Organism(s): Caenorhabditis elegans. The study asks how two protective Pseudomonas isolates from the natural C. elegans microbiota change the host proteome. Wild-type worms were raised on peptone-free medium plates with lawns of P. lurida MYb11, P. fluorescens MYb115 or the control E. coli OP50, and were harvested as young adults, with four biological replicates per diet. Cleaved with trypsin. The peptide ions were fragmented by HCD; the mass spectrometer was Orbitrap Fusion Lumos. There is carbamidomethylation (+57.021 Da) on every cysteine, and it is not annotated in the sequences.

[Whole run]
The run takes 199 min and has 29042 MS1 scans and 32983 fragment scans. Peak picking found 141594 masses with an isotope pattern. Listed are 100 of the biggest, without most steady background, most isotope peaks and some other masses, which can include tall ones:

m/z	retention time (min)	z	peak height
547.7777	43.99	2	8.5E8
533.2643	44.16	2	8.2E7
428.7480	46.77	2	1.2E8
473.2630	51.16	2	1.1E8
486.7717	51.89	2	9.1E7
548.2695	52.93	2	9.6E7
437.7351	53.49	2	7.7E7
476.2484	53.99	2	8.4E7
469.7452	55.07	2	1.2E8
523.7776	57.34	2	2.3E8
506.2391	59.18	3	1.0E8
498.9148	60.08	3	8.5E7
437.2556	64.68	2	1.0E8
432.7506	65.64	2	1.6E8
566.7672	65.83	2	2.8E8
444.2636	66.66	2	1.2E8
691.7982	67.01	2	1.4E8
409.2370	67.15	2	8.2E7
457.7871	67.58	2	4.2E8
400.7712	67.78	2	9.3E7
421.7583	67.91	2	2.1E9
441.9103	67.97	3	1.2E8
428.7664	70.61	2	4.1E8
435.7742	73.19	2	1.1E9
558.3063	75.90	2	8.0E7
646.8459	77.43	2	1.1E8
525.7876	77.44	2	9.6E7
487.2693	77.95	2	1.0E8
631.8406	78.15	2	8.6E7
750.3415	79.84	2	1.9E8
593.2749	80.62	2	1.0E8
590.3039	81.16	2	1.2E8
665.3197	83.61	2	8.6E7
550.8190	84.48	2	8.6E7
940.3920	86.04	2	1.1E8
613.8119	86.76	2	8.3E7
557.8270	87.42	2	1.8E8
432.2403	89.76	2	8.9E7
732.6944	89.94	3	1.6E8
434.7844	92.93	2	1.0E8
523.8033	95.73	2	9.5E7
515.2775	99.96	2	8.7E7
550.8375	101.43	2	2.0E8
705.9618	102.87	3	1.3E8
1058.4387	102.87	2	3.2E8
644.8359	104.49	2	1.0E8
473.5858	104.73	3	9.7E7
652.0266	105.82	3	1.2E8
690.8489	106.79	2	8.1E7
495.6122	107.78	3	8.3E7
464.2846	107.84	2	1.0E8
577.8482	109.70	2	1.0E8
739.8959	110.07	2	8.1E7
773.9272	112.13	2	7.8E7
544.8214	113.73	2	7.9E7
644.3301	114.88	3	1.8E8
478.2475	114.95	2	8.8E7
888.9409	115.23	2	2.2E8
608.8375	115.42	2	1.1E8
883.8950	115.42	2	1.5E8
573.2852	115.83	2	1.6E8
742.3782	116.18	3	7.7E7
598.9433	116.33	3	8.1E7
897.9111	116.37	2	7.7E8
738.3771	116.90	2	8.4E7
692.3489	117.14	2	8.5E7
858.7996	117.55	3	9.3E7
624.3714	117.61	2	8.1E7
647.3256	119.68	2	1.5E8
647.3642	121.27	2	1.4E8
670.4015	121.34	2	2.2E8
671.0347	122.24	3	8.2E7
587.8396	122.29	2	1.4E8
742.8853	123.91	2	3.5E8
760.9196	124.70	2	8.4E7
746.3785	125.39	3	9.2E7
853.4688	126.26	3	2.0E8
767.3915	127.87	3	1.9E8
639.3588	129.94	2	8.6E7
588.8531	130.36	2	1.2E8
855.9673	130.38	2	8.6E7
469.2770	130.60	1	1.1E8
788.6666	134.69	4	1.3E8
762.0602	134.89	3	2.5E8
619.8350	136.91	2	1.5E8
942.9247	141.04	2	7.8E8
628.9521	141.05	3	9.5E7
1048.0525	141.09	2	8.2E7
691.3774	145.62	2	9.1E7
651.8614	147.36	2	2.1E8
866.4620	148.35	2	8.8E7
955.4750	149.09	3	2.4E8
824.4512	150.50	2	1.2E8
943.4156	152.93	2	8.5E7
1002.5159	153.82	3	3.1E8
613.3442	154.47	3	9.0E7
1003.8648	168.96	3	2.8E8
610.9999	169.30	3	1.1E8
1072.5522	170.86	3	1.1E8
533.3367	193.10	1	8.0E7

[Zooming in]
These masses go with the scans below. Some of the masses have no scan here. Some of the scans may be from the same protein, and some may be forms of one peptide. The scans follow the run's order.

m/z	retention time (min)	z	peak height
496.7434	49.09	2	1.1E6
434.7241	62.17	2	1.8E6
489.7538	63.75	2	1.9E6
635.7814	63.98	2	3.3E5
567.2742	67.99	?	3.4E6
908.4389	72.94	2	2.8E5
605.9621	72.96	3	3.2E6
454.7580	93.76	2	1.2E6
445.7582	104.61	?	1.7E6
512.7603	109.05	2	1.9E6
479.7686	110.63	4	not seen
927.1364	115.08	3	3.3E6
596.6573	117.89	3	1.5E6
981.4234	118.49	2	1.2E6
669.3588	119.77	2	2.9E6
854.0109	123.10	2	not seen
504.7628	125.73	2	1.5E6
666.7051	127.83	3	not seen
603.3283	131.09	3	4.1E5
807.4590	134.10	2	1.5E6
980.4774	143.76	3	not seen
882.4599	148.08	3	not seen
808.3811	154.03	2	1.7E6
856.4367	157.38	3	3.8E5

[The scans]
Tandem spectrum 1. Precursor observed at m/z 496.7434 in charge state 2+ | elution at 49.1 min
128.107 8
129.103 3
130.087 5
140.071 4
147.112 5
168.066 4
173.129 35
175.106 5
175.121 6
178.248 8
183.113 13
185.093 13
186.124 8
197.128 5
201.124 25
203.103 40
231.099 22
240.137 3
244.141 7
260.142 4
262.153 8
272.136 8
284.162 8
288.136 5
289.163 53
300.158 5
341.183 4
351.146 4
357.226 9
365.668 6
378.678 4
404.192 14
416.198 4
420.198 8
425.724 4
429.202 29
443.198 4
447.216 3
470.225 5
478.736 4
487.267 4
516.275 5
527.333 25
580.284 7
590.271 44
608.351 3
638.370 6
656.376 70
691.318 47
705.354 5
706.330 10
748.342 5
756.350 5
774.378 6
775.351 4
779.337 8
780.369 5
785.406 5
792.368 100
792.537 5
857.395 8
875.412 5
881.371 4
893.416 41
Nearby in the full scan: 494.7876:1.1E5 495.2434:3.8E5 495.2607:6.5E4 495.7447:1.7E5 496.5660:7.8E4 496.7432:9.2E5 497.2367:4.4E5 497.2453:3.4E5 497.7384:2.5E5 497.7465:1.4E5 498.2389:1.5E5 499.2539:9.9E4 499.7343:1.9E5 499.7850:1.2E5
Fragment matches:
175.121 y1
289.163 y2
404.192 y3
590.271 y4
691.318 y5
792.368 y6
893.416 y7
447.216 y7^2+
201.124 b2
272.136 y2-17
875.412 y7-18
183.113 b2-18
284.162 b3-18
173.129 a2
185.093 TT-18 internal
203.103 TT internal
260.142 TW-28 internal
288.136 TW internal
Ranked matches:
  VTTTWDNR	near certain
Source protein: acylaminoacyl-peptidase (dpf-5, Q9TYX1)

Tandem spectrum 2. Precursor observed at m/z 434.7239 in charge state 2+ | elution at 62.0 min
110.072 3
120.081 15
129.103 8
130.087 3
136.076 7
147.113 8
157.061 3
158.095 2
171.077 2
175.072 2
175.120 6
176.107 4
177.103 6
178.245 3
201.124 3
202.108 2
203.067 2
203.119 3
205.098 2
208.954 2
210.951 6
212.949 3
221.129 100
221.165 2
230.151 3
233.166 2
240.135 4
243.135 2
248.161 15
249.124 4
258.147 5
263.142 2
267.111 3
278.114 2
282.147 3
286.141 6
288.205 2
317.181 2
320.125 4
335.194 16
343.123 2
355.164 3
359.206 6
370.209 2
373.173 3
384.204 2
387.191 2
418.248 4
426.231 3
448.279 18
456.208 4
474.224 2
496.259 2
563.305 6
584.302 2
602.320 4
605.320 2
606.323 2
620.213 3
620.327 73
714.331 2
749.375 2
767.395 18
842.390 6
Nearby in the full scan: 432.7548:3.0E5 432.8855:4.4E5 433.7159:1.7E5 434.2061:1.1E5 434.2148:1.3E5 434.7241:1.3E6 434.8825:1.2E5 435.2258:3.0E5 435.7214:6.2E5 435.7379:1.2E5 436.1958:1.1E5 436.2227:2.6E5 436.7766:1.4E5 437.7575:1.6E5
Fragment matches:
147.113 y1
248.161 y2
335.194 y3
448.279 y4
563.305 y5
620.327 y6
767.395 y7
384.204 y7^2+
249.124 b2
129.103 y1-18
130.087 y1-17
230.151 y2-18
317.181 y3-18
602.320 y6-18
221.129 a2
177.103 FG-28 internal
201.124 LS internal
205.098 FG internal
286.141 GDL internal
320.125 FGD internal
373.173 GDLS internal
120.081 imm F
Ranked matches:
  TFGDLSTK	near certain
Source protein: Probable serine--tRNA ligase, cytoplasmic (sars-1, Q18678)

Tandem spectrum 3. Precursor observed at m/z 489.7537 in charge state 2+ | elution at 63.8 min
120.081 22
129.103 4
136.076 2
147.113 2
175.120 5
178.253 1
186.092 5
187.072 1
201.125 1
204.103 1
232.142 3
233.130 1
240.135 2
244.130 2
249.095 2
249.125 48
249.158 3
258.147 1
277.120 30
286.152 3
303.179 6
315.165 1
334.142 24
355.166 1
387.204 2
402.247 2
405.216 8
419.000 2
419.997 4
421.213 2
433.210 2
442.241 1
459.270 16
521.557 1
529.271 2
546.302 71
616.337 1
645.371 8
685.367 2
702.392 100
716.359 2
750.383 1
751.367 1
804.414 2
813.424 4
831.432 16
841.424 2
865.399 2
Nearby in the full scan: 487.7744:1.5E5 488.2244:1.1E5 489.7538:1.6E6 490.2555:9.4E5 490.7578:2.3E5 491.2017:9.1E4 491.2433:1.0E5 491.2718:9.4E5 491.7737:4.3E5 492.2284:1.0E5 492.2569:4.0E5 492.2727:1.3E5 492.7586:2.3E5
Fragment matches:
175.120 y1
232.142 y2
303.179 y3
402.247 y4
459.270 y5
546.302 y6
645.371 y7
702.392 y8
831.432 y9
277.120 b2
334.142 b3
433.210 b4
286.152 y3-17
442.241 y5-17
529.271 y6-17
685.367 y8-17
813.424 y9-18
249.125 a2
405.216 a4
187.072 EG internal
244.130 GVS internal
315.165 SGVA internal
120.081 imm F
Ranked matches:
  FEGVSGVAGR	near certain
Source protein: Nematode cuticle collagen N-terminal domain-containing protein (col-160, Q20921)

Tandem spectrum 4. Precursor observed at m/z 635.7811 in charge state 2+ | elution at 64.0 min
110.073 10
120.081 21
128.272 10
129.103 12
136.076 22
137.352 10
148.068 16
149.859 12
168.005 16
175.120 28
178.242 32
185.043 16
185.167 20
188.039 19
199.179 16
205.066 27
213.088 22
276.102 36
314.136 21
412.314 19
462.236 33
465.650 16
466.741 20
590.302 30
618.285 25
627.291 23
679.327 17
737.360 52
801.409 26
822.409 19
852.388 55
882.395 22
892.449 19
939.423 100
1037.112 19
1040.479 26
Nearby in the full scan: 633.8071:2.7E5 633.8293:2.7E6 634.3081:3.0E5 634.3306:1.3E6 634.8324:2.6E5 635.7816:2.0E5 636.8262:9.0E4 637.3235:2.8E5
Fragment matches:
175.120 y1
462.236 y4
737.360 y6
852.388 y7
939.423 y8
1040.479 y9
213.088 b2-18
314.136 b3-18
120.081 imm F
Ranked matches:
  [+42.0106]-STTSDFQTGER	near certain
Source protein: SWI/SNF-related matrix-associated actin-dependent regulator of chromatin subfamily A containing DEAD/H box 1 homolog (smrd-1, G5EDG2)

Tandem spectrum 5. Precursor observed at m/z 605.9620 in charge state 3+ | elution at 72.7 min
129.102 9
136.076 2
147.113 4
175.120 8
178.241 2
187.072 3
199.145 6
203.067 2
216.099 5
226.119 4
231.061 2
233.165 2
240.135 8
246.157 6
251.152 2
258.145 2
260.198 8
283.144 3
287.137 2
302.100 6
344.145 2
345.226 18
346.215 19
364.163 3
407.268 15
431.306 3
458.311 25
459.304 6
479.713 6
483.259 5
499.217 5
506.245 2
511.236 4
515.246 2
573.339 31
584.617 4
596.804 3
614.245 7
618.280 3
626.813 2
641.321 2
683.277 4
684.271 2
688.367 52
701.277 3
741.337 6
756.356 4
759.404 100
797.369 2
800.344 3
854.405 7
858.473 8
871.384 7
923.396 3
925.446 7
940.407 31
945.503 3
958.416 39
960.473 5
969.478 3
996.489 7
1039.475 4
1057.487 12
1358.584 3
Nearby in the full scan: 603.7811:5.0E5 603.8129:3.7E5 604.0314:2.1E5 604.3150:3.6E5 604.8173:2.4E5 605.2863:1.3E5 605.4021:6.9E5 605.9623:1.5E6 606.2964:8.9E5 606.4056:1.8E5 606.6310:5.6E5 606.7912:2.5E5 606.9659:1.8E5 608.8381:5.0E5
Fragment matches:
175.120 y1
246.157 y2
345.226 y3
458.311 y4
573.339 y5
688.367 y6
759.404 y7
858.473 y8
945.503 y9
258.145 b2
483.259 b4
756.356 b7
871.384 b8
958.416 b9
479.713 b9^2+
1057.487 b10
1358.584 b13
240.135 b2-18
940.407 b9-18
1039.475 b10-18
187.072 AD internal
203.067 DS internal
226.119 PQ internal
231.061 DD internal
283.144 PQG internal
287.137 QGT internal
302.100 ADD internal
344.145 DDI internal
499.217 PQGTD internal
614.245 PQGTDD internal
Ranked matches:
  KEPQGTDDSVADDIVAR	near certain
Source protein: Probable serine--tRNA ligase, cytoplasmic (sars-1, Q18678)

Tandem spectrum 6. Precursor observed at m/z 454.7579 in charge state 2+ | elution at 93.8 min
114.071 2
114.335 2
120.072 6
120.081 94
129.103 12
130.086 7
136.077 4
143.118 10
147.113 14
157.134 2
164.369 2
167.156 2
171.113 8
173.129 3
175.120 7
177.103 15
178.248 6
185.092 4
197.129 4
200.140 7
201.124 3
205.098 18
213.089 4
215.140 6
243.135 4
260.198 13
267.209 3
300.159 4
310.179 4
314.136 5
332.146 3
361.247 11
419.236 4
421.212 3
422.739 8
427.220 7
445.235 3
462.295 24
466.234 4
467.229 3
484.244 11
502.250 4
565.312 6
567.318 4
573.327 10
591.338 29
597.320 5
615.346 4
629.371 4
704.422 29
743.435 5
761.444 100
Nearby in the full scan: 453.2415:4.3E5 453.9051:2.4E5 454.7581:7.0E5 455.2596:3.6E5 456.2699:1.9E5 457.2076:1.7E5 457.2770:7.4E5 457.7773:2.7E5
Fragment matches:
147.113 y1
260.198 y2
361.247 y3
462.295 y4
591.338 y5
704.422 y6
761.444 y7
205.098 b2
129.103 y1-18
130.086 y1-17
573.327 y5-18
743.435 y7-18
177.103 a2
143.118 GL-28 internal
171.113 GL internal
197.129 TL-18 internal
215.140 TL internal
243.135 LE internal
300.159 GLE internal
314.136 ETT-18 internal
332.146 ETT internal
445.235 LETT internal
120.081 imm F
Ranked matches:
  FGLETTLK	near certain
Source protein: Probable multifunctional protein ADE2 (paic-1, Q10457)

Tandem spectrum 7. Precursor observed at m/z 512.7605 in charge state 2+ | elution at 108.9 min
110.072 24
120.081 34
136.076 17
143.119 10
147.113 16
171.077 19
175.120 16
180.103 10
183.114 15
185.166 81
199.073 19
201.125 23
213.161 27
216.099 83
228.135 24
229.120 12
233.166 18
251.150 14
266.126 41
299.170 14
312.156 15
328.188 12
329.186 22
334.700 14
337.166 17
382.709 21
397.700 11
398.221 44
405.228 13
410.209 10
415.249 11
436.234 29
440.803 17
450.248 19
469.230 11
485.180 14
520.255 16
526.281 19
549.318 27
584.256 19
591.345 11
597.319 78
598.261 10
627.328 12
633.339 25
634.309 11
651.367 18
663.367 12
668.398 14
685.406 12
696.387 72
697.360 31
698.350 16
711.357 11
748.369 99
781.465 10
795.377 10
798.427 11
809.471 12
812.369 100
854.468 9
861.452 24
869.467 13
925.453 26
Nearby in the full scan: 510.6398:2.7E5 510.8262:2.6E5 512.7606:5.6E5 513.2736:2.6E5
Fragment matches:
175.120 y1
469.230 y3
584.256 y4
812.369 y6
925.453 y7
213.161 b2
328.188 b3
405.228 y3-64
520.255 y4-64
633.339 y5-64
748.369 y6-64
861.452 y7-64
185.166 a2
120.081 imm F
Ranked matches:
  VLDIDM[+15.9949]FR	near certain
Source protein: Probable serine--tRNA ligase, cytoplasmic (sars-1, Q18678)

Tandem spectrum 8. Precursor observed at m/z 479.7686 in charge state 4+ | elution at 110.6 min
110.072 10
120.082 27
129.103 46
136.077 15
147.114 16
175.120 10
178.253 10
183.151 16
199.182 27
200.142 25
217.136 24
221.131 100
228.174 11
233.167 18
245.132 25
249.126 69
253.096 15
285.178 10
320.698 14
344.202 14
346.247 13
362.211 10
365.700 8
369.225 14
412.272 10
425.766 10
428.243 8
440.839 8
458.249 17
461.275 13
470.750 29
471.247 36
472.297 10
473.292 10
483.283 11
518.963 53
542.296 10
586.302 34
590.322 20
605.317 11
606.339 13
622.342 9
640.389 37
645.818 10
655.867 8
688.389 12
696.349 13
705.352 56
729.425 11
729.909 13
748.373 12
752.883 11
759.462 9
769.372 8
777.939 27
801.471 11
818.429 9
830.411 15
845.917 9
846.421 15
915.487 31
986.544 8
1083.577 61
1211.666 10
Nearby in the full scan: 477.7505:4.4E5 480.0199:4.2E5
Fragment matches:
147.114 y1
346.247 y3
461.275 y4
590.322 y5
705.352 y6
818.429 y7
915.487 y8
458.249 y8^2+
986.544 y9
1083.577 y10
542.296 y10^2+
1211.666 y11
655.867 y12^2+
729.425 y13^2+
777.939 y14^2+
518.963 y14^3+
249.126 b2
362.211 b3
606.339 b5
129.103 y1-18
344.202 b3-18
221.131 a2
200.142 AK internal
217.136 PF-28 internal
228.174 VK internal
245.132 PF internal
472.297 PFVK internal
640.389 PFVKPA internal
120.082 imm F
Ranked matches:
  TFIPFVKPAPIDEDAKK	near certain
Source protein: Probable serine--tRNA ligase, cytoplasmic (sars-1, Q18678)

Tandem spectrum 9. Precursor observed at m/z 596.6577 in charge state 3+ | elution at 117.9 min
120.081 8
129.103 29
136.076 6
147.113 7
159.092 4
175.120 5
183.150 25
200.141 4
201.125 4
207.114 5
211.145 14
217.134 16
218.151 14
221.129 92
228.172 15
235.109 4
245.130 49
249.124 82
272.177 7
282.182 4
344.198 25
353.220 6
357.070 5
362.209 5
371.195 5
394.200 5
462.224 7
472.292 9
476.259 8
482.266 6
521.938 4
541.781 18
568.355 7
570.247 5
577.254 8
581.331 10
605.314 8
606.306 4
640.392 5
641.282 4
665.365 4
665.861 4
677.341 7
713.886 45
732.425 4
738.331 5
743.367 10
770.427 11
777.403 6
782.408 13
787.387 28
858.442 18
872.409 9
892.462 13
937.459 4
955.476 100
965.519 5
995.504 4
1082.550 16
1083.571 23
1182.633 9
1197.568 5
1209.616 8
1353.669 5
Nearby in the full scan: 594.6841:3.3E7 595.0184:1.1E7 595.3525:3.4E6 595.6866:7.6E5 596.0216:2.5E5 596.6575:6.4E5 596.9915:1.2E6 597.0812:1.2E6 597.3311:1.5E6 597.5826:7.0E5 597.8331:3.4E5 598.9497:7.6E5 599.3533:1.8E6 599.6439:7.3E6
Compared with scan 8, this peptide measures about 128.09 Da lighter. Recurring here: that scan's b2, b3 and y1. Shifted by that mass, divided by the ion's charge: scan 8's y3 to 218.151 (y2 here), y5 to 462.224 (y4 here), y6 to 577.254 (y5 here), y8 to 787.387 (y7 here), y8^2+ to 394.200 (y7^2+ here).
Fragment matches:
147.113 y1
218.151 y2
462.224 y4
577.254 y5
787.387 y7
394.200 y7^2+
955.476 y9
1083.571 y10
1182.633 y11
665.365 y12^2+
713.886 y13^2+
476.259 y13^3+
770.427 y14^2+
249.124 b2
362.209 b3
129.103 y1-18
200.141 y2-18
201.125 y2-17
937.459 y9-18
344.198 b3-18
777.403 b14-17^2+
221.129 a2
183.150 IP-28 internal
211.145 IP internal
217.134 PF-28 internal
228.172 VK internal
245.130 PF internal
282.182 API internal
472.292 PFVK internal
570.247 PIDED internal
641.282 PIDEDA internal
120.081 imm F
665.861 y12^2+ 13C
Ranked matches:
  TFIPFVKPAPIDEDAK	near certain
Source protein: Probable serine--tRNA ligase, cytoplasmic (sars-1, Q18678)

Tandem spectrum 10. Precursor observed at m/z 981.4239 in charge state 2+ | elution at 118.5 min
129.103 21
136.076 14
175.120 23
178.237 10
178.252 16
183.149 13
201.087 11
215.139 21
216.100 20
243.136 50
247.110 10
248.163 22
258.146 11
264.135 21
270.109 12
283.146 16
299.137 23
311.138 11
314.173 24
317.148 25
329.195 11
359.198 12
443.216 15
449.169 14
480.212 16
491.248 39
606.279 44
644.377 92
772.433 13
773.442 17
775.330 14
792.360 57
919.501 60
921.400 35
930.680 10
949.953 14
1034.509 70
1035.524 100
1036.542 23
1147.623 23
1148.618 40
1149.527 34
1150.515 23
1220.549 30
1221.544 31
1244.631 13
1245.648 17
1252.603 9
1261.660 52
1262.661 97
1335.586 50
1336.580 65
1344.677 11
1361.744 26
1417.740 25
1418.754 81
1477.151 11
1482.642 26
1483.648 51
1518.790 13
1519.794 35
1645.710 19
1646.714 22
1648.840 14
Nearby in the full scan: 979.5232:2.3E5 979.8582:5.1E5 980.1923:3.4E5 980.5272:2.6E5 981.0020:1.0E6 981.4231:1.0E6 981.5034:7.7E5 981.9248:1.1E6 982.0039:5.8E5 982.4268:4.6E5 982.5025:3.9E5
Fragment matches:
248.163 y2
491.248 y4
606.279 y5
792.360 y6
921.400 y7
1149.527 y9
1220.549 y10
1335.586 y11
1482.642 y12
1645.710 y13
317.148 b3
480.212 b4
129.103 y1-18
359.198 y3-18
775.330 y6-17
299.137 b3-18
449.169 FDAD internal
136.076 imm Y
1221.544 y10 13C
1336.580 y11 13C
1646.714 y13 13C
Ranked matches:
  TSQYFDADIEWDNETK	near certain
Source protein: acylaminoacyl-peptidase (dpf-5, Q9TYX1)
Probably co-isolated: LEAETGVNIDFQPTGTIR, 2+, precursor 981.00. Ions: y1 175.120, b2 243.136, b3 314.173, b4 443.216, y6 644.377, y7 772.433, y8 919.501, y10 1147.623, y11 1261.660

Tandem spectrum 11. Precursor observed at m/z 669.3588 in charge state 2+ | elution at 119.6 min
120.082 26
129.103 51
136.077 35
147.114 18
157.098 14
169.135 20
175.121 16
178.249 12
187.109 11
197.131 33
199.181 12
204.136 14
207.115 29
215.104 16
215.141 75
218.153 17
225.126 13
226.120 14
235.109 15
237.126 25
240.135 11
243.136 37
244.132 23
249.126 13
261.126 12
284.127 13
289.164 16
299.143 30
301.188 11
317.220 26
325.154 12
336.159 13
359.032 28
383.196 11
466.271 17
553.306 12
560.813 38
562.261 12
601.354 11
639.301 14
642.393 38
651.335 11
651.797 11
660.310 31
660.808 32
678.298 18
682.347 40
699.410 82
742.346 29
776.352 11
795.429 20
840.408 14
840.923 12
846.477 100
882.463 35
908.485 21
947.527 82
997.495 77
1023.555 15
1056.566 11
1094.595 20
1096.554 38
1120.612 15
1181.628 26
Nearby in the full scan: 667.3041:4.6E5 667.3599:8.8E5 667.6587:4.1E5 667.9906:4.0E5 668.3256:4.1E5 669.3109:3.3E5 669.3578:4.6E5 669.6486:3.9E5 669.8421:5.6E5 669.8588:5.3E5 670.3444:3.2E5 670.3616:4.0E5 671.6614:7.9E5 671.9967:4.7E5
Fragment matches:
147.114 y1
218.153 y2
317.220 y3
642.393 y6
699.410 y7
846.477 y8
947.527 y9
1094.595 y10
1181.628 y11
157.098 b2
244.132 b3
226.120 b3-18
129.103 a2
284.127 GPE internal
336.159 SFT internal
383.196 GPEV internal
120.082 imm F
Ranked matches:
  GVSFTFGPEVVAK	near certain
Source protein: Serine/threonine-protein phosphatase PP1-beta (gsp-2, P48727)
Probably co-isolated: ELVDSITDYVGK, 2+, precursor 669.84. Ions: y2 204.136, b2 243.136, y4 466.271, y6 682.347, y7 795.429, y8 882.463, y9 997.495, y10 1096.554

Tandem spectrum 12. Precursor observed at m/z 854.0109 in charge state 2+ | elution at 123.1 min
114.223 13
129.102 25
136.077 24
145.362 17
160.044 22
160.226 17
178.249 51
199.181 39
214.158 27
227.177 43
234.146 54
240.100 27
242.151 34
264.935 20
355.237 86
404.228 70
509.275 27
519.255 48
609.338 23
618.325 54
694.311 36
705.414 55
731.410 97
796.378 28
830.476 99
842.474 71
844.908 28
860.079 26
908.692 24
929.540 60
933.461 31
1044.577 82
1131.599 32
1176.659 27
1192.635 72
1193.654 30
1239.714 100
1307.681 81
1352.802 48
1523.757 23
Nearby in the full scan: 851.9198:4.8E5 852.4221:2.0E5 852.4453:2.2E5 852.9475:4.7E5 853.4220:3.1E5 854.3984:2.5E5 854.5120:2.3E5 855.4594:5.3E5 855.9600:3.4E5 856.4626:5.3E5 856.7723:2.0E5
Fragment matches:
234.146 y2
705.414 y7
842.474 y8
1239.714 y12
1352.802 y13
227.177 b2
355.237 b3
1176.659 b11
129.102 y1-18
199.181 a2
Ranked matches:
  LIQIGNLIHSSVVVSK	very likely
Source protein: Probable serine--tRNA ligase, cytoplasmic (sars-1, Q18678)
Probably co-isolated: AAEQDFDVVLVDTAGR, 2+, precursor 853.42. Ions: y4 404.228, y5 519.255, y6 618.325, y7 731.410, y8 830.476, y9 929.540, y10 1044.577

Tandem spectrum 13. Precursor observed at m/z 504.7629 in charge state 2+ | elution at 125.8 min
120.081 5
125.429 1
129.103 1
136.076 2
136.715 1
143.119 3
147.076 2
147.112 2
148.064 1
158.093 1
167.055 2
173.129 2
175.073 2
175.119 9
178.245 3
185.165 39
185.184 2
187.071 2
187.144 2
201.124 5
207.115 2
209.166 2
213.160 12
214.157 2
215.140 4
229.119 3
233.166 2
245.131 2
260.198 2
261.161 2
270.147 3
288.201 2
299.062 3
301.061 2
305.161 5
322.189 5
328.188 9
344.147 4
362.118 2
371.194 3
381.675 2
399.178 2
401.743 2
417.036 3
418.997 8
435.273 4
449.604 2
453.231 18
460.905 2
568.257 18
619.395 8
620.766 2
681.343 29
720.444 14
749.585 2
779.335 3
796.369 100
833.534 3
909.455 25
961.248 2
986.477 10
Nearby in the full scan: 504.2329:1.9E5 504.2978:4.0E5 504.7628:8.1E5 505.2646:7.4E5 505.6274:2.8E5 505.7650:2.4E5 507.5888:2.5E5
Relative to scan 7, this peptide measures about 16.00 Da lighter. Recurring here: scan 7's b2, b3 and y1. Moved by the same mass: scan 7's y3 to 453.231, y4 to 568.257, y6 to 796.369, y7 to 909.455.
Fragment matches:
175.119 y1
322.189 y2
453.231 y3
568.257 y4
681.343 y5
796.369 y6
909.455 y7
213.160 b2
328.188 b3
158.093 y1-17
305.161 y2-17
185.165 a2
201.124 LD-28 internal
229.119 LD internal
344.147 DID internal
120.081 imm F
Ranked matches:
  VLDIDMFR	near certain
Source protein: Probable serine--tRNA ligase, cytoplasmic (sars-1, Q18678)

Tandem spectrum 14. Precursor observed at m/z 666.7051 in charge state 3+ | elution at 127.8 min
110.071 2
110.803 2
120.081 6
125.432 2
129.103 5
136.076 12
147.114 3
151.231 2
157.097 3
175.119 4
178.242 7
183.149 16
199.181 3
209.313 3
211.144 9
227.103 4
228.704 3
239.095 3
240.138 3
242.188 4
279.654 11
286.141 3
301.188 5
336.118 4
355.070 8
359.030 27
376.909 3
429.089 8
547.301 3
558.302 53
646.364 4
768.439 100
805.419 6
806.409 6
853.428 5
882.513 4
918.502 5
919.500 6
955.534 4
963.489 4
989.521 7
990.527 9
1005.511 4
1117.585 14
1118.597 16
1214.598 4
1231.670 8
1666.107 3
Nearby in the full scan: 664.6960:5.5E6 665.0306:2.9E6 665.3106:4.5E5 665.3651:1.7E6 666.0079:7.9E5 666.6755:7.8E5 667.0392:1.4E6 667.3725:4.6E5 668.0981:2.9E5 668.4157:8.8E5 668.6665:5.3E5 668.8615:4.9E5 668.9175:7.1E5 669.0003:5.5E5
Fragment matches:
175.119 y1
558.302 y5
279.654 y5^2+
768.439 y7
242.188 b2
805.419 b7
918.502 b8
989.521 b9
1117.585 b10
646.364 y12-17^2+
183.149 IP-28 internal
211.144 IP internal
286.141 GDL internal
336.118 YGD internal
136.076 imm Y
1118.597 b10 13C
Ranked matches:
  LKDLYGDLAQIPIPTQGR	very likely
Source protein: acylaminoacyl-peptidase (dpf-5, Q9TYX1)

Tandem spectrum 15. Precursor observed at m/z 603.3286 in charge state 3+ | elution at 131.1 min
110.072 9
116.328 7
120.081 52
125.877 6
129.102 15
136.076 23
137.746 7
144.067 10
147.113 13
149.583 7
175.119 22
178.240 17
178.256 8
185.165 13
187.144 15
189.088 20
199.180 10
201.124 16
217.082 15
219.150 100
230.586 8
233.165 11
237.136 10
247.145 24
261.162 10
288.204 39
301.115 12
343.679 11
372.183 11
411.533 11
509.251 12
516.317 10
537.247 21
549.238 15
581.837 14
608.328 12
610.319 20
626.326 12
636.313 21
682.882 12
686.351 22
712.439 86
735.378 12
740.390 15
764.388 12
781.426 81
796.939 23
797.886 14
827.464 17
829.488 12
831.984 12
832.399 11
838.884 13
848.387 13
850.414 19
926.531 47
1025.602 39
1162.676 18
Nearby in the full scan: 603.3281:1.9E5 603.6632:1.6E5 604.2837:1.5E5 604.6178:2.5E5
Fragment matches:
175.119 y1
288.204 y2
712.439 y6
827.464 y7
926.531 y8
1025.602 y9
1162.676 y10
581.837 y10^2+
781.426 y15^2+
247.145 b2
219.150 a2
237.136 VH internal
301.115 GGAD internal
110.072 imm H
120.081 imm F
Ranked matches:
  FVGGADVHVVDPLVDLR	near certain
Source protein: Seryl-tRNA synthetase (CELE_K03B4.1, Q21174)

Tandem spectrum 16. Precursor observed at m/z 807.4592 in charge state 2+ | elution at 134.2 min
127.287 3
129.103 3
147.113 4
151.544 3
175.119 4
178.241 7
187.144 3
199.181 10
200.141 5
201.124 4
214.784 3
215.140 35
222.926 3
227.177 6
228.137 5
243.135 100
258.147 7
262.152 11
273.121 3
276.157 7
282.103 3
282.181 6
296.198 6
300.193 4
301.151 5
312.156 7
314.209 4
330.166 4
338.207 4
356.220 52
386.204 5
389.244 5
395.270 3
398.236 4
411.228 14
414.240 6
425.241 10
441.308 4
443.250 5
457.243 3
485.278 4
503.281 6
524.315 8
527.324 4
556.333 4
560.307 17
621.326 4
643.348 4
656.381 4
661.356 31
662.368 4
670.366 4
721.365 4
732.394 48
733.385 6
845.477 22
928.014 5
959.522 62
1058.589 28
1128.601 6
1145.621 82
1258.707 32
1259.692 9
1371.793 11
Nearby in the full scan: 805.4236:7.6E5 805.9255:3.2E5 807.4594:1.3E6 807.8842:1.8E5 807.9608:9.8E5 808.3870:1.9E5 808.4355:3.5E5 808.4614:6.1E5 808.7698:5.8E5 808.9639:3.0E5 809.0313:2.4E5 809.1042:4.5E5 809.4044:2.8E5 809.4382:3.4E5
Fragment matches:
147.113 y1
276.157 y2
389.244 y3
503.281 y4
560.307 y5
661.356 y6
732.394 y7
845.477 y8
959.522 y9
1058.589 y10
1145.621 y11
1258.707 y12
1371.793 y13
243.135 b2
356.220 b3
556.333 b5
129.103 y1-18
258.147 y2-18
485.278 y4-18
643.348 y6-18
414.240 y8-18^2+
1128.601 y11-17
338.207 b3-18
215.140 a2
199.181 LL-28 internal
200.141 NI-28 internal
201.124 LS internal
227.177 LL internal
228.137 NI internal
273.121 TGN internal
282.181 LSV-18 internal
296.198 LLS-18 internal
300.193 LSV internal
301.151 SVN internal
314.209 LLS internal
386.204 TGNI internal
443.250 ELLS internal
Ranked matches:
  LELLSVNIATGNIEK	near certain
Source protein: acylaminoacyl-peptidase (dpf-5, Q9TYX1)

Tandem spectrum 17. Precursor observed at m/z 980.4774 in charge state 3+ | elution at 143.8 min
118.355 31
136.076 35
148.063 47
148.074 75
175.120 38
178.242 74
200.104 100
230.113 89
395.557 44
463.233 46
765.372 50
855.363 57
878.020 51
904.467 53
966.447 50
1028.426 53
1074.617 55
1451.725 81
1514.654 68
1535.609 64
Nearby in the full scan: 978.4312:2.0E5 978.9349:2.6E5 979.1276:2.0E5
Fragment matches: none
Ranked matches: unidentified

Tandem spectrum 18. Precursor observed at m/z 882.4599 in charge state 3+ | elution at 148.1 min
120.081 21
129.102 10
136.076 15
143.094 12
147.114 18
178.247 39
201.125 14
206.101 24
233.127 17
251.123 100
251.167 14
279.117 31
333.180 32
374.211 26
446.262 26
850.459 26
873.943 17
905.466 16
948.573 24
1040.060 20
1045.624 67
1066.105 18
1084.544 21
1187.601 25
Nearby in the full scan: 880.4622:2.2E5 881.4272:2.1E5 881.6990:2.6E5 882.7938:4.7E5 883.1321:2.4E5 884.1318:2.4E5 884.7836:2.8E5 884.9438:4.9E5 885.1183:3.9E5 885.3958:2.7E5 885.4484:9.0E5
Fragment matches:
147.114 y1
333.180 y3
446.262 y4
948.573 y8
1045.624 y9
1040.060 y19^2+
279.117 b2
1084.544 b10
129.102 y1-18
251.123 a2
374.211 PYL internal
120.081 imm F
136.076 imm Y
Ranked matches:
  MFNSSPIAHVENATTPYLLLIGEK	very likely
Source protein: acylaminoacyl-peptidase (dpf-5, Q9TYX1)

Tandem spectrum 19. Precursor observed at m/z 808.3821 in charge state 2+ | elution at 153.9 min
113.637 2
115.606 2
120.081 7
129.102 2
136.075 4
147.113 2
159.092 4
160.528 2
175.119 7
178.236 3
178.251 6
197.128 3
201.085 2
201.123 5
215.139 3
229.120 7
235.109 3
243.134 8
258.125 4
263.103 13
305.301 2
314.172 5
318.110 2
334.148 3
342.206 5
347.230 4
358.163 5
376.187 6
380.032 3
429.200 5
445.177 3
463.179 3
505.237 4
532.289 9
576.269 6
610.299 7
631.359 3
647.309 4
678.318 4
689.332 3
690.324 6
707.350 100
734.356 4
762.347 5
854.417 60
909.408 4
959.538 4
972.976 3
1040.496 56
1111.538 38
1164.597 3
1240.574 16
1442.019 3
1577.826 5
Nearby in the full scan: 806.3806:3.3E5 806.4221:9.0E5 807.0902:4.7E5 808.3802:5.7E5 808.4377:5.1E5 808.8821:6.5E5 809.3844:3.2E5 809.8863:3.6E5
Fragment matches:
175.119 y1
610.299 y6
707.350 y7
854.417 y8
1040.496 y9
1111.538 y10
1240.574 y11
263.103 b2
376.187 b3
576.269 b5
762.347 b6
909.408 b7
689.332 y7-18
690.324 y7-17
235.109 a2
734.356 a6
201.123 DL-28 internal
215.139 LE-28 internal
229.120 DL internal
243.134 LE internal
258.125 AW internal
314.172 LEA internal
358.163 DLE internal
429.200 DLEA internal
120.081 imm F
136.075 imm Y
159.092 imm W
Ranked matches:
  FDLEAWFPGSGAYR	near certain
Source protein: Probable serine--tRNA ligase, cytoplasmic (sars-1, Q18678)

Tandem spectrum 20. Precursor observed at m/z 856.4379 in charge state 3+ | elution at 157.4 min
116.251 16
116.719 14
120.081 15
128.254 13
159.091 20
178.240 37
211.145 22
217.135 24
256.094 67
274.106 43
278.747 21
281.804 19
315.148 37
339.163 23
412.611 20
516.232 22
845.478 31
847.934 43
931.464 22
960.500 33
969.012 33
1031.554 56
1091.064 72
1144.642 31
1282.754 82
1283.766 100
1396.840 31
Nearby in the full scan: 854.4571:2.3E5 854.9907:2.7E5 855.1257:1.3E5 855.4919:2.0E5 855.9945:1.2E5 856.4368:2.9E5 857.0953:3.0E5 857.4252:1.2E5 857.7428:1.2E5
Fragment matches: none
Ranked matches: no confident match

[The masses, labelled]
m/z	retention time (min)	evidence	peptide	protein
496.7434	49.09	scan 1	VTTTWDNR	dpf-5
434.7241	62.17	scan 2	TFGDLSTK	sars-1
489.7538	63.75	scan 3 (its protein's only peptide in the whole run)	FEGVSGVAGR	col-160 (rests on one peptide)
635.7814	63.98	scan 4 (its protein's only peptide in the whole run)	[+42.0106]-STTSDFQTGER	smrd-1 (rests on one peptide)
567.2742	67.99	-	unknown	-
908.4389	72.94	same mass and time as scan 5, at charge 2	KEPQGTDDSVADDIVAR	sars-1
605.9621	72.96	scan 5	KEPQGTDDSVADDIVAR	sars-1
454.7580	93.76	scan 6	FGLETTLK	paic-1
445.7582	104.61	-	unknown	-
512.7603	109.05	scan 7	VLDIDM[+15.9949]FR	sars-1
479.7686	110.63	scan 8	TFIPFVKPAPIDEDAKK	sars-1
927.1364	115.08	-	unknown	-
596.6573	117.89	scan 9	TFIPFVKPAPIDEDAK	sars-1
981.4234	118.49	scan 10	TSQYFDADIEWDNETK	dpf-5
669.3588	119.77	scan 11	GVSFTFGPEVVAK	gsp-2
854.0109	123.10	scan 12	LIQIGNLIHSSVVVSK	sars-1
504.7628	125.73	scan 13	VLDIDMFR	sars-1
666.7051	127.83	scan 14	LKDLYGDLAQIPIPTQGR	dpf-5
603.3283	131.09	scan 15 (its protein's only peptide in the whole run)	FVGGADVHVVDPLVDLR	Seryl-tRNA synthetase (Q21174) (rests on one peptide)
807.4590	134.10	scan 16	LELLSVNIATGNIEK	dpf-5
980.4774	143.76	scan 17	unknown	-
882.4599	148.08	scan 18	MFNSSPIAHVENATTPYLLLIGEK	dpf-5
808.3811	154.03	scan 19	FDLEAWFPGSGAYR	sars-1
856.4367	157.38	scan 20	unknown	-

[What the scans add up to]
- Scans 1, 10, 14, 16 and 18: 5 peptides of acylaminoacyl-peptidase (dpf-5, Q9TYX1). These scans cover residues 20-37, 49-56, 180-195, 394-408 and 657-680 of its 737 residues.
- Scans 2, 5, 7, 8, 9, 12, 13 and 19: 7 peptides of Probable serine--tRNA ligase, cytoplasmic (sars-1, Q18678). These scans cover residues 2-9, 71-87, 133-148, 158-165, 377-390 and 466-482 of its 487 residues.